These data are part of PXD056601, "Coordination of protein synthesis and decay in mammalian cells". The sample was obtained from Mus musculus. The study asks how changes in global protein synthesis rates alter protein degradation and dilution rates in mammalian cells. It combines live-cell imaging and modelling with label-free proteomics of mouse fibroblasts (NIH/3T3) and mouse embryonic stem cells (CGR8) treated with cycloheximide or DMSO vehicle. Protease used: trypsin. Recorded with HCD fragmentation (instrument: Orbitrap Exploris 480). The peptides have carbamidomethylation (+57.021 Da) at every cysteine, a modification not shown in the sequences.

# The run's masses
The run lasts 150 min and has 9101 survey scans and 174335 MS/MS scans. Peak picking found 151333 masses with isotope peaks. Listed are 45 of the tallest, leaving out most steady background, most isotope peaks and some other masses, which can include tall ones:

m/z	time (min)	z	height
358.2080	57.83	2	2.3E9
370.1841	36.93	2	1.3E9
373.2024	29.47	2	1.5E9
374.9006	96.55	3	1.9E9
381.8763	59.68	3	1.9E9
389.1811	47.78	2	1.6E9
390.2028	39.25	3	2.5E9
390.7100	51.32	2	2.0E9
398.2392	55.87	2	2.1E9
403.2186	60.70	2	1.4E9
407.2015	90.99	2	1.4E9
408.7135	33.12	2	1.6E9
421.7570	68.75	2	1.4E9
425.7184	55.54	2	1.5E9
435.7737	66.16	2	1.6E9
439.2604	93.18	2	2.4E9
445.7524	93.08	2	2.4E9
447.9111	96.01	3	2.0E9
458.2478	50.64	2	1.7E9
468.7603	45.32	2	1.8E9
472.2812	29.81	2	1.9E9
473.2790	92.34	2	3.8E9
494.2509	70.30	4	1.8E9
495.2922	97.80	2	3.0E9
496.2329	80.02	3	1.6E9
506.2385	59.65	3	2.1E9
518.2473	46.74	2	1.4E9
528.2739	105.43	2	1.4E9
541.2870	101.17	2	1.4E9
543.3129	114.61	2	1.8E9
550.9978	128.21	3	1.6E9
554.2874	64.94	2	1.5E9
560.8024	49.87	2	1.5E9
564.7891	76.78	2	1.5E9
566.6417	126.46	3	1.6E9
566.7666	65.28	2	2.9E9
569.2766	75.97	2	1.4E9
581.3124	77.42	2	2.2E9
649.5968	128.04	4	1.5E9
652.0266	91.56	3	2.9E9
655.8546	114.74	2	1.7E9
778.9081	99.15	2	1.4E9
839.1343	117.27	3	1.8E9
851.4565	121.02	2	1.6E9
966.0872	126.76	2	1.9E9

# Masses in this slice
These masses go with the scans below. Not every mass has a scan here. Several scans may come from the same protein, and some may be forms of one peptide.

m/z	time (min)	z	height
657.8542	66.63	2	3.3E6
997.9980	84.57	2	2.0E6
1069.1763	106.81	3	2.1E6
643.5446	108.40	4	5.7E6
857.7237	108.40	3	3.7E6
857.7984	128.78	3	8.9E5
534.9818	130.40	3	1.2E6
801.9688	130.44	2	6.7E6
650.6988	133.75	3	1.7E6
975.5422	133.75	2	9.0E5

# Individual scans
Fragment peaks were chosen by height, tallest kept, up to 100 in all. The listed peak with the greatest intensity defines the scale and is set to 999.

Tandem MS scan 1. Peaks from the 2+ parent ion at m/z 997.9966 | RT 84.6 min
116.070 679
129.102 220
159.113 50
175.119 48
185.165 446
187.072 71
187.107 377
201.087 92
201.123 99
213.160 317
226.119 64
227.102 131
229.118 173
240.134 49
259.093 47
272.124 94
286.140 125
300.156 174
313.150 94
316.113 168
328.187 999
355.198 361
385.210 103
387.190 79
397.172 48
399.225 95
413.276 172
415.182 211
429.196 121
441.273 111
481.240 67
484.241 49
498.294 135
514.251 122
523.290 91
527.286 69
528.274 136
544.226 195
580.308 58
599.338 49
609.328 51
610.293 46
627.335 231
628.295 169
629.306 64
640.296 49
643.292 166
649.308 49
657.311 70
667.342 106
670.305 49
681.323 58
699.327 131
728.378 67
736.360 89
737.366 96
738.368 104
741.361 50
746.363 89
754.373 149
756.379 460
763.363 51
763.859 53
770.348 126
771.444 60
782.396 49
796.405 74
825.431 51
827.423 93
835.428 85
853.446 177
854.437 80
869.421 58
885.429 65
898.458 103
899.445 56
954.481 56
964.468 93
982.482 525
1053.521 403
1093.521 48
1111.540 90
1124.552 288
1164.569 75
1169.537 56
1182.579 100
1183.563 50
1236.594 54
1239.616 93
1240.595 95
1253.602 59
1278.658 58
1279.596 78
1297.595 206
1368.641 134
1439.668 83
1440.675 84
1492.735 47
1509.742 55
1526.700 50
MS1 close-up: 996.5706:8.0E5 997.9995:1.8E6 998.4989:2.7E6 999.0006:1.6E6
Shortlist:
* IVDLGEEPEKPAGSSVEAAP (confident)
From: Tripartite motif-containing protein 16 (Trim16, Q99PP9)
Annotation:
* 328.19 = b3
* 116.07 = y1
* 982.48 = b9
* 756.38 = b7
* 185.17 = a2
* 187.11 = y2
* 355.20 = internal-PEK
* 213.16 = b2
* 1124.55 = y12-H2O
* 627.34 = b6
* 415.18 = internal-DLGE
* 300.16 = internal-LGE
* 229.12 = internal-DL
* 413.28 = a4
* 316.11 = internal-GEE
* 498.29 = b5
* 1368.64 = y14
* 699.33 = y8-H2O
* 227.10 = internal-EP
* 286.14 = internal-DLG
* 429.20 = internal-LGEE
* 441.27 = b4
* 738.37 = b7-H2O
* 385.21 = internal-VDLG
* 201.12 = internal-DL-CO
* 272.12 = internal-EAA
* 313.15 = internal-PAGS
* 1239.62 = y13
* 964.47 = b9-H2O
* 201.09 = internal-EA
* 523.29 = internal-PEKPA
* 746.36 = b15-H2O(2+)
* 835.43 = b8-H2O
* 387.19 = y4
* 796.41 = b16-NH3(2+)
* 187.07 = internal-GE
* 728.38 = a7
* 885.43 = y10
* 226.12 = internal-PAG
* 869.42 = b17(2+)
* 580.31 = internal-PEKPAG
* 1278.66 = b12
* 954.48 = a9
* 1509.74 = b15
* 609.33 = b6-H2O
* 240.13 = y3-H2O
* 599.34 = a6
* 484.24 = internal-EPEK
* 259.09 = internal-EE
* 1492.74 = b15-NH3

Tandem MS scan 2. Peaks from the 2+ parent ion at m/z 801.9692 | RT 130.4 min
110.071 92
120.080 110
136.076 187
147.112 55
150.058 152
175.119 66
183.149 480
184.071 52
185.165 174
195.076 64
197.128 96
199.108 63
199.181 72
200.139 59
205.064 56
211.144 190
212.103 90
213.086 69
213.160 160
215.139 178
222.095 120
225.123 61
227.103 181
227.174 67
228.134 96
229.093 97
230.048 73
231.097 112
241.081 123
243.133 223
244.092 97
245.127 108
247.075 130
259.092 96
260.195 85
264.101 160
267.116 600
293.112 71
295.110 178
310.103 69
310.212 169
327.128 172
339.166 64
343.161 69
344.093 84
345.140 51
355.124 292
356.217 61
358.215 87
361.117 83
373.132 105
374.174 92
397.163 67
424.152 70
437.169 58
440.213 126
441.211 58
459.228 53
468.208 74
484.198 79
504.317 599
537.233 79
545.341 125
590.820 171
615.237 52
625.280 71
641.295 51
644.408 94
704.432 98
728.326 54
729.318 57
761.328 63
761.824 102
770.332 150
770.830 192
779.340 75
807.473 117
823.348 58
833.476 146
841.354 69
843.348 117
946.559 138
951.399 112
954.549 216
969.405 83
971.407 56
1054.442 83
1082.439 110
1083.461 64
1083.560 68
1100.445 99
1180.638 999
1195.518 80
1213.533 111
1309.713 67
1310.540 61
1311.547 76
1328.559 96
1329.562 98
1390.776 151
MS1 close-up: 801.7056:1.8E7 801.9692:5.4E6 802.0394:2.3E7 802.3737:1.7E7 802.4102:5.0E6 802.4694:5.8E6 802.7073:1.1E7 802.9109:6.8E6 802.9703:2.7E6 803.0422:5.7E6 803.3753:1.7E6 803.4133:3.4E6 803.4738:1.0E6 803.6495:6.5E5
Shortlist:
* VLPIPEFYVGSILR (confident)
From: Large ribosomal subunit protein bL19m (Mrpl19, Q9D338)
Annotation:
* 1180.64 = y10
* 954.55 = y8
* 136.08 = Y immonium
* 185.17 = a2
* 590.82 = y10(2+)
* 310.21 = b3
* 213.16 = b2
* 1390.78 = y12
* 545.34 = y5
* 807.47 = y7
* 120.08 = F immonium
* 644.41 = y6
* 374.17 = internal-PEF
* 537.23 = internal-PEFY
* 175.12 = y1
Further peaks fit a co-eluting peptide: EENLSMHQMLDQTLLELNNM, 3+, precursor 801.70. Ions: y1 150.06, b2 259.09, y2 264.10, b3 373.13, b7 841.35, b8 969.41, b9 1100.45, b10 1213.53, b11 1328.56

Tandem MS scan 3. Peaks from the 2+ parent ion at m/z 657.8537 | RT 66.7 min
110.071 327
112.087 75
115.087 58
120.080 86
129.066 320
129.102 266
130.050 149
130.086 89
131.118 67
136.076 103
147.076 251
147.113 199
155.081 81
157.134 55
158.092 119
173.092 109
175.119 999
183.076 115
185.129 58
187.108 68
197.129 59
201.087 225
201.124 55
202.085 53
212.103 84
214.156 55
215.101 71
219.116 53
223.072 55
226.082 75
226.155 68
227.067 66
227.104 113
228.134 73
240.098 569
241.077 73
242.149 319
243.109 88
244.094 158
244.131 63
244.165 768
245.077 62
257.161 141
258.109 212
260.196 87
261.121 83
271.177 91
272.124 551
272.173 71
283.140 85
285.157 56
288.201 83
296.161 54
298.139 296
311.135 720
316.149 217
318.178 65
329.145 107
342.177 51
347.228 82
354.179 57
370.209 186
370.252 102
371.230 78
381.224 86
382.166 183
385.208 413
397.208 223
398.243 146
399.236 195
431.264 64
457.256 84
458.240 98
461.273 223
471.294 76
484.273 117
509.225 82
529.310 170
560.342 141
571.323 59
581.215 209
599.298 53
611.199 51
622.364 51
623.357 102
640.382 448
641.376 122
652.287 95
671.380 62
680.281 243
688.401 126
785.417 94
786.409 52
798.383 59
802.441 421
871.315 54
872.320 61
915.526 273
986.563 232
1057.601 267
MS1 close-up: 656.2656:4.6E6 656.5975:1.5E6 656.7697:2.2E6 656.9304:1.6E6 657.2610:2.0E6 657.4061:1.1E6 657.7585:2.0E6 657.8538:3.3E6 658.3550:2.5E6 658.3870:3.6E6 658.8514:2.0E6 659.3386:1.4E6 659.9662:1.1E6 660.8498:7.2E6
Shortlist:
* EQAALNQVNSIK (confident)
From: Tripartite motif-containing protein 16 (Trim16, Q99PP9)
Annotation:
* 311.14 = b3-H2O
* 240.10 = b2-H2O
* 802.44 = y7
* 915.53 = y8
* 1057.60 = y10
* 129.10 = y1-H2O
* 986.56 = y9
* 461.27 = y4
* 258.11 = b2
* 147.11 = y1
* 370.21 = internal-AALN
* 529.31 = y10(2+)
* 560.34 = y5
* 688.40 = y6
* 329.15 = b3
* 785.42 = y7-NH3
* 130.09 = y1-NH3
* 260.20 = y2
* 347.23 = y3
* 671.38 = y6-NH3
* 342.18 = internal-NQV

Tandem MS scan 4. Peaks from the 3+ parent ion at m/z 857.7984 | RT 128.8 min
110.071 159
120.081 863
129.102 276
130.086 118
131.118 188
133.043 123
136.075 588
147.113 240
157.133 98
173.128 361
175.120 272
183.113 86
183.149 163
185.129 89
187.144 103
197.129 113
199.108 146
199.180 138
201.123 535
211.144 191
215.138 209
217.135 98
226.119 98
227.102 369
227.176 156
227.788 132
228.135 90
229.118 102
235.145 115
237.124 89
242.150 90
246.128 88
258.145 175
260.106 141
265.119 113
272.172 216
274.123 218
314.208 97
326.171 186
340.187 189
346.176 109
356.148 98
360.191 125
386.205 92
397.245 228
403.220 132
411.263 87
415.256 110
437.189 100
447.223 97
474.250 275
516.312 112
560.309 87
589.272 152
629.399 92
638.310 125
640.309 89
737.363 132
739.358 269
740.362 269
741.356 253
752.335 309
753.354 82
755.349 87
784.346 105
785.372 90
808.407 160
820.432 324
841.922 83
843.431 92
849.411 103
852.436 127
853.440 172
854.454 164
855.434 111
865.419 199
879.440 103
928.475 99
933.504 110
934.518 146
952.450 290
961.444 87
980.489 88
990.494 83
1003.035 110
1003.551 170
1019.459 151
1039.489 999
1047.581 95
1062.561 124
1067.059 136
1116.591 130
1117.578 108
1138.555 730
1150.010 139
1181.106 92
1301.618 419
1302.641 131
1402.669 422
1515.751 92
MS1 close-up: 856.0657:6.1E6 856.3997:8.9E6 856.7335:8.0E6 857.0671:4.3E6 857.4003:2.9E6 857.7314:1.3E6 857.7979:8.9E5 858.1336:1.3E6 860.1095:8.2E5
Shortlist:
* LPEVQGVFDRDPDTLLFLLQQK (probable)
From: Nuclear receptor-binding factor 2 (Nrbf2, Q8VCQ3)
Annotation:
* 120.08 = F immonium
* 129.10 = y1-H2O
* 147.11 = y1
* 211.14 = b2
* 340.19 = b3
* 258.15 = y2-NH3
* 853.44 = b8-NH3
* 183.15 = a2
* 1067.06 = y18(2+)
* 1116.59 = y19(2+)
* 130.09 = y1-NH3
* 516.31 = y4
* 1003.04 = y17(2+)
* 1181.11 = y20(2+)
* 386.21 = y3-NH3
* 629.40 = y5
* 785.37 = b14(2+)
* 841.92 = b15(2+)

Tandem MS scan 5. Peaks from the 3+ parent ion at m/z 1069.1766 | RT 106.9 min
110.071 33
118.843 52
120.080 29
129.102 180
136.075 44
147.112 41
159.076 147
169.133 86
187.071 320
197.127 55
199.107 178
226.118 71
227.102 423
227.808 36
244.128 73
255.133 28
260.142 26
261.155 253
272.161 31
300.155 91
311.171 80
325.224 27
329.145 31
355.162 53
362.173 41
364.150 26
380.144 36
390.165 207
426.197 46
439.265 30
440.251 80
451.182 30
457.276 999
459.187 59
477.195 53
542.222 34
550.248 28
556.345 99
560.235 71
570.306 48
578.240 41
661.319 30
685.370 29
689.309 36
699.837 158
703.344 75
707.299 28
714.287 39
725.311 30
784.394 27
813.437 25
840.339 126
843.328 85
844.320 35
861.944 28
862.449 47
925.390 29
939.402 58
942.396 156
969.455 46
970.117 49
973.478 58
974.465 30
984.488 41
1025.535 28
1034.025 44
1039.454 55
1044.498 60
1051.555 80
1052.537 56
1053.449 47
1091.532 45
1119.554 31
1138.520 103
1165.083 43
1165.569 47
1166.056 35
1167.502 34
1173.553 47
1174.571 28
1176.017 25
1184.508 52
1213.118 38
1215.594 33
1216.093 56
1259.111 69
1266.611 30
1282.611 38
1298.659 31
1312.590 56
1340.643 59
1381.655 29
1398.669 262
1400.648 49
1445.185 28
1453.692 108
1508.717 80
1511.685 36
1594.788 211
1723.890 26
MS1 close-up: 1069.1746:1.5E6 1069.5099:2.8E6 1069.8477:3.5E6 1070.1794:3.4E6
Shortlist:
* DALPEYSTFDVNMKPVPQEACQEVPVNK (confident)
From: Large ribosomal subunit protein bL19m (Mrpl19, Q9D338)
Annotation:
* 457.28 = y4
* 227.10 = internal-PE
* 187.07 = b2
* 1398.67 = y12
* 261.16 = y2
* 1594.79 = y14
* 390.17 = internal-PEY
* 129.10 = y1-H2O
* 199.11 = internal-PE-CO
* 699.84 = y12(2+)
* 159.08 = a2
* 1453.69 = y25(2+)
* 556.35 = y5
* 300.16 = b3
* 169.13 = internal-PV-CO
* 440.25 = y4-NH3
* 311.17 = internal-PVN
* 244.13 = y2-NH3
* 226.12 = internal-PQ
* 1259.11 = y22(2+)
* 1340.64 = y23(2+)
* 973.48 = y8
* 1216.09 = y21(2+) M+1
* 197.13 = internal-PV
* 355.16 = internal-PQE
* 477.20 = internal-PEYS
* 1173.55 = y10
* 862.45 = y15(2+) M+1
* 969.46 = y25(3+)
* 426.20 = internal-PQEA
* 1091.53 = y19(2+)
* 136.08 = Y immonium
* 1034.03 = y18(2+)
* 984.49 = y17(2+)
* 362.17 = internal-FDV
* 147.11 = y1
* 714.29 = internal-PQEACQ
* 380.14 = internal-EYS
* 689.31 = b6
* 1215.59 = y21(2+)
* 329.15 = internal-DVN
* 272.16 = a3
* 661.32 = a6
* 439.27 = y4-H2O
* 451.18 = internal-STFD
* 725.31 = internal-PEYSTF
* 120.08 = F immonium
* 1381.66 = y12-NH3
* 1445.19 = y25-NH3(2+)
* 861.94 = y15(2+)
* 325.22 = internal-KPV
* 364.15 = internal-TFD
* 260.14 = internal-MK
* 813.44 = y7

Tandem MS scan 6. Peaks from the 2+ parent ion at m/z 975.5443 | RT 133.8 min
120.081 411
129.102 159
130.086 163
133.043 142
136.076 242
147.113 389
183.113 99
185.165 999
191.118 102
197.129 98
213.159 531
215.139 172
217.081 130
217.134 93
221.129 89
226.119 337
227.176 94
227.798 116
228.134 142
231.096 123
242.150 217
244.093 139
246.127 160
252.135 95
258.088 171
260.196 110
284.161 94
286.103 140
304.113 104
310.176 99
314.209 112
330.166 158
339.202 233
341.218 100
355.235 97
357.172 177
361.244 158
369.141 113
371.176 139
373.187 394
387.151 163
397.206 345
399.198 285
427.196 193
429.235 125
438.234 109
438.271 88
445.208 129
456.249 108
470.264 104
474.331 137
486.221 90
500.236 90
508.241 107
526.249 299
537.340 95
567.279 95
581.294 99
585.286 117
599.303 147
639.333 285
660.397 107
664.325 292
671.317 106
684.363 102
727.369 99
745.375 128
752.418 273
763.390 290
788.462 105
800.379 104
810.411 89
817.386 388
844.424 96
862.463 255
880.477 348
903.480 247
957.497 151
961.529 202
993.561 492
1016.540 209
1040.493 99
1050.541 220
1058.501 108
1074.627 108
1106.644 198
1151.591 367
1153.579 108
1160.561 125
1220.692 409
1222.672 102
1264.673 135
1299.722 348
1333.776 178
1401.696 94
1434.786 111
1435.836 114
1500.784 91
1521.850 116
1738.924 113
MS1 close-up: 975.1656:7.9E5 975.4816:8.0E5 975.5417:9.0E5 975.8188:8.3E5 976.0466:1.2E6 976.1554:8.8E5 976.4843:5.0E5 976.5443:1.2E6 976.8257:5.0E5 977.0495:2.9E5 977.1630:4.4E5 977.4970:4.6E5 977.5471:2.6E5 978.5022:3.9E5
Shortlist:
* VITDSTLNLIQLLESYK (confident)
From: Tripartite motif-containing protein 16 (Trim16, Q99PP9)
Annotation:
* 185.17 = a2
* 213.16 = b2
* 993.56 = y8
* 1220.69 = y10
* 147.11 = y1
* 880.48 = y7
* 397.21 = y3
* 526.25 = y4
* 639.33 = y5
* 752.42 = y6
* 862.46 = y7-H2O
* 136.08 = Y immonium
* 1106.64 = y9
* 1333.78 = y11
* 130.09 = y1-NH3
* 129.10 = y1-H2O
* 330.17 = internal-ITD
* 599.30 = b6-H2O
* 286.10 = internal-TDS-H2O
* 429.24 = b4
* 1521.85 = y13
* 314.21 = b3
* 508.24 = y4-H2O
* 304.11 = internal-TDS
* 341.22 = internal-LNL
* 310.18 = y2
* 355.24 = internal-LIQ
Further peaks fit a co-eluting peptide: EPAFPFQPGSITEVCITFDQADLTIK, 3+, precursor 975.48. Ions: y2 260.20, y3 361.24, b4 445.21, y4 474.33, y6 660.40, b7 817.39, y8 903.48, y9 1050.54, y10 1151.59, y11 1264.67

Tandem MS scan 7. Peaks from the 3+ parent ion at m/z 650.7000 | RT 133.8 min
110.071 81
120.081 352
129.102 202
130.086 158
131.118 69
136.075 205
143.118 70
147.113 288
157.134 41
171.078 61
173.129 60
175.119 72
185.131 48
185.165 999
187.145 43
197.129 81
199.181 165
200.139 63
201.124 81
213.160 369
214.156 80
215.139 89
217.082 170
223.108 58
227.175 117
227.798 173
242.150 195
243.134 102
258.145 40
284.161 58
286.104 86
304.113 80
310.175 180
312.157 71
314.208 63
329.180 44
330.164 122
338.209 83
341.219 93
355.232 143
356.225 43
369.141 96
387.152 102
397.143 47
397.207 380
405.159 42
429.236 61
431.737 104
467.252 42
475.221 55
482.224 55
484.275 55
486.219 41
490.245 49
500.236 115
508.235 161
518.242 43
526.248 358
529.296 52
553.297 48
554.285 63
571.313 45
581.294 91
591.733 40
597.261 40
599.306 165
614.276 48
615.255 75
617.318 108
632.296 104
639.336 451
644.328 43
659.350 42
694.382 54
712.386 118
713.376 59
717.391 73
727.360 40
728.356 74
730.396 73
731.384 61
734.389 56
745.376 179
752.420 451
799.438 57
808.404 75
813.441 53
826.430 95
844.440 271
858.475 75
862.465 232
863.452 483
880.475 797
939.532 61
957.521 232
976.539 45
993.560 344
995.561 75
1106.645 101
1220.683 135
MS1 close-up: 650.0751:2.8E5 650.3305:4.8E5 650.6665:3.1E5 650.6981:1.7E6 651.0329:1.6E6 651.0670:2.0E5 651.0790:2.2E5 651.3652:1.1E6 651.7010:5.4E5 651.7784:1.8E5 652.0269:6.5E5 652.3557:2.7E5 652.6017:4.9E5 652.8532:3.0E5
The same neutral mass as scan 6, in a different charge state and at about the same time. Recurring here: that scan's y3, y4, y5, y6, y7, y8, y9 and y10.
Shortlist:
* VITDSTLNLIQLLESYK (confident)
From: Tripartite motif-containing protein 16 (Trim16, Q99PP9)
Annotation:
* 185.17 = a2
* 880.48 = y7
* 863.45 = y7-NH3
* 639.34 = y5
* 752.42 = y6
* 397.21 = y3
* 213.16 = b2
* 526.25 = y4
* 993.56 = y8
* 147.11 = y1
* 844.44 = b8
* 957.52 = b9
* 862.47 = y7-H2O
* 136.08 = Y immonium
* 129.10 = y1-H2O
* 242.15 = internal-IQ
* 310.18 = y2
* 217.08 = internal-TD
* 599.31 = b6-H2O
* 199.18 = internal-LI-CO
* 508.24 = y4-H2O
* 130.09 = y1-NH3
* 355.23 = internal-LIQ
* 1220.68 = y10
* 330.16 = internal-ITD
* 712.39 = b7-H2O
* 227.18 = internal-LI
* 617.32 = b6
* 431.74 = y7-H2O(2+)
* 243.13 = internal-LE
* 1106.65 = y9
* 826.43 = b8-H2O
* 341.22 = internal-LNL
* 215.14 = internal-IT
* 286.10 = internal-TDS-H2O
* 197.13 = internal-IT-H2O
* 304.11 = internal-TDS
* 214.16 = internal-IQ-CO
* 730.40 = b7
* 312.16 = internal-ITD-H2O
* 314.21 = b3
* 429.24 = b4
* 484.28 = internal-QLLE
* 976.54 = y8-NH3
* 329.18 = internal-TLN
* 187.15 = internal-IT-CO
* 405.16 = internal-TDST

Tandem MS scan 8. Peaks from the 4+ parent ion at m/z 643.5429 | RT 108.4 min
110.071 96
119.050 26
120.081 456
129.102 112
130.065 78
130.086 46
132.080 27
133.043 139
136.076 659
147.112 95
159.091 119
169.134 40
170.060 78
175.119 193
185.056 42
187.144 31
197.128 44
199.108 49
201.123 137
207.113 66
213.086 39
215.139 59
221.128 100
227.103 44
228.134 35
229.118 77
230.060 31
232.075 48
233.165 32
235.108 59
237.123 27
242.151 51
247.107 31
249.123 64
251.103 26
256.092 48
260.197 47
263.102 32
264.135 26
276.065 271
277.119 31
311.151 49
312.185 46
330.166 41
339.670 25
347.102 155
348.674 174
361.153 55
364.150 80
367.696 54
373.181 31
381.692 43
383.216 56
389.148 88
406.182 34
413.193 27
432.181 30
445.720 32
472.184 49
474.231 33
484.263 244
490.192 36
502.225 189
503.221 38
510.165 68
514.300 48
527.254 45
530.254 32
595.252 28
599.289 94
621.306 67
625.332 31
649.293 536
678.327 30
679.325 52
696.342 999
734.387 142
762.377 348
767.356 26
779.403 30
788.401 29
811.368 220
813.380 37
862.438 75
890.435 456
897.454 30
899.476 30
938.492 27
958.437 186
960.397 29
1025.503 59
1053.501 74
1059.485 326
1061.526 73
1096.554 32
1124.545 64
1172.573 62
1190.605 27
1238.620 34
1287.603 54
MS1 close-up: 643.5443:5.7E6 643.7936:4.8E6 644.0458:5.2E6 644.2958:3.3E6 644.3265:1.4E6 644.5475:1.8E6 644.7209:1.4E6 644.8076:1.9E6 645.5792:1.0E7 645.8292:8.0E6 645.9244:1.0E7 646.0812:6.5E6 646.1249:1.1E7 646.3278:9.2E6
Shortlist:
* TRDEFLQYACDITFDPDTAHR (confident)
From: Tripartite motif-containing protein 16 (Trim16, Q99PP9)
Annotation:
* 696.34 = y6
* 136.08 = Y immonium
* 649.29 = b5
* 120.08 = F immonium
* 890.44 = b7
* 762.38 = b6
* 1059.49 = y9
* 276.07 = internal-CD
* 484.26 = y4
* 811.37 = y7
* 175.12 = y1
* 502.23 = b4
* 958.44 = y8
* 348.67 = y6(2+)
* 347.10 = internal-ACD
* 734.39 = a6
* 133.04 = C(cam) immonium
* 201.12 = internal-DI-CO
* 221.13 = internal-TF-CO
* 110.07 = H immonium
* 599.29 = y5
* 389.15 = internal-CDI
* 364.15 = internal-TFD
* 229.12 = internal-DI
* 862.44 = a7
* 1053.50 = b8
* 510.17 = internal-YACD
* 207.11 = internal-YA-CO
* 1124.55 = b9
* 249.12 = internal-TF
* 1172.57 = y10
* 215.14 = internal-IT
* 1025.50 = a8
* 235.11 = internal-YA
* 383.22 = y3
* 1287.60 = y11
* 242.15 = internal-LQ
* 232.08 = internal-AC
* 527.25 = b8(2+)
* 197.13 = internal-IT-H2O
* 381.69 = b6(2+)
* 330.17 = internal-DIT
* 213.09 = internal-DP
* 474.23 = a4
* 263.10 = internal-FD
* 445.72 = b7(2+)
* 277.12 = internal-EF
* 187.14 = internal-IT-CO
* 373.18 = b3
* 678.33 = y6-H2O
* 339.67 = y6-H2O(2+)

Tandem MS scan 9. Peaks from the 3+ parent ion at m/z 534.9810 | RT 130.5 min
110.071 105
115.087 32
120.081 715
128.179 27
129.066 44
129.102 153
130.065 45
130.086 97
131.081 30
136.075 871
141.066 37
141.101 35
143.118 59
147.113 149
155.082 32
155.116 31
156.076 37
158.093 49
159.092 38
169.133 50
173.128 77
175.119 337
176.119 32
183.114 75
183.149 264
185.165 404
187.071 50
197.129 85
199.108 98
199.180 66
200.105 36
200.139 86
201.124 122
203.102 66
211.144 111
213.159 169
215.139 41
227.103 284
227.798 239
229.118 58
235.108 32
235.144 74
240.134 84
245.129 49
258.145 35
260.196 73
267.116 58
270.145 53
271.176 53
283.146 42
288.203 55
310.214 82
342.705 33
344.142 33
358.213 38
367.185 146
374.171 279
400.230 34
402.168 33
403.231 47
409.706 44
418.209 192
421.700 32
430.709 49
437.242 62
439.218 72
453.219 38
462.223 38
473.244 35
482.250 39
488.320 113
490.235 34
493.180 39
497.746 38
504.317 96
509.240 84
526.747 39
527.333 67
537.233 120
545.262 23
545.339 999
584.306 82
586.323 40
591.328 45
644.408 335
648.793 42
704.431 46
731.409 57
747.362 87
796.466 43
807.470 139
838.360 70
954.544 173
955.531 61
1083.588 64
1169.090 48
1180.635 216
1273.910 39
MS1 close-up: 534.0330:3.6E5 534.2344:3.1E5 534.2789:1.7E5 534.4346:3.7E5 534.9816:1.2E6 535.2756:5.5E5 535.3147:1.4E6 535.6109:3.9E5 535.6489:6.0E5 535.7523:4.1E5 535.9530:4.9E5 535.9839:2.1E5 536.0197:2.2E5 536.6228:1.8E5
Same neutral mass as scan 2, at another charge and at about the same time. The peaks in common include that scan's b2, b3, y1, y5, y6, y7, y8 and y10.
Shortlist:
* VLPIPEFYVGSILR (confident)
From: Large ribosomal subunit protein bL19m (Mrpl19, Q9D338)
Annotation:
* 545.34 = y5
* 136.08 = Y immonium
* 120.08 = F immonium
* 185.17 = a2
* 175.12 = y1
* 644.41 = y6
* 227.10 = internal-PE
* 374.17 = internal-PEF
* 183.15 = internal-LP-CO
* 1180.64 = y10
* 954.54 = y8
* 213.16 = b2
* 807.47 = y7
* 201.12 = internal-SI
* 537.23 = internal-PEFY
* 488.32 = y4
* 211.14 = internal-LP
* 199.11 = internal-PE-CO
* 240.13 = internal-GSI-H2O
* 584.31 = internal-PIPEF
* 310.21 = b3
* 173.13 = internal-SI-CO
* 183.11 = internal-SI-H2O
* 527.33 = y5-H2O
* 1083.59 = y9
* 437.24 = internal-PIPE
* 288.20 = y2
* 271.18 = y2-NH3
* 158.09 = y1-NH3
* 796.47 = b7
* 258.15 = internal-GSI

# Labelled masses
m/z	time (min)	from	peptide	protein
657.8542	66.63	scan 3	EQAALNQVNSIK	Trim16
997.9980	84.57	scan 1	IVDLGEEPEKPAGSSVEAAP	Trim16
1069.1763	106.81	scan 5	DALPEYSTFDVNMKPVPQEACQEVPVNK	Mrpl19
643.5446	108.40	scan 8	TRDEFLQYACDITFDPDTAHR	Trim16
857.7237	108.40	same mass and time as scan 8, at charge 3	TRDEFLQYACDITFDPDTAHR	Trim16
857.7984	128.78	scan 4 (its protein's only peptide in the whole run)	LPEVQGVFDRDPDTLLFLLQQK	Nrbf2 (rests on one peptide)
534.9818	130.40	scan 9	VLPIPEFYVGSILR	Mrpl19
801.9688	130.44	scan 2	VLPIPEFYVGSILR	Mrpl19
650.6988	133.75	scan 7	VITDSTLNLIQLLESYK	Trim16
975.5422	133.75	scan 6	VITDSTLNLIQLLESYK	Trim16

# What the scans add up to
- Scans 1, 3, 6, 7 and 8: 4 peptides of Tripartite motif-containing protein 16 (Trim16, Q99PP9). These scans cover residues 233-244, 305-321, 356-376 and 537-556 of its 556 residues.
- Scans 2, 5 and 9: 2 peptides of Large ribosomal subunit protein bL19m (Mrpl19, Q9D338). These scans cover residues 105-118 and 192-219 of its 292 residues.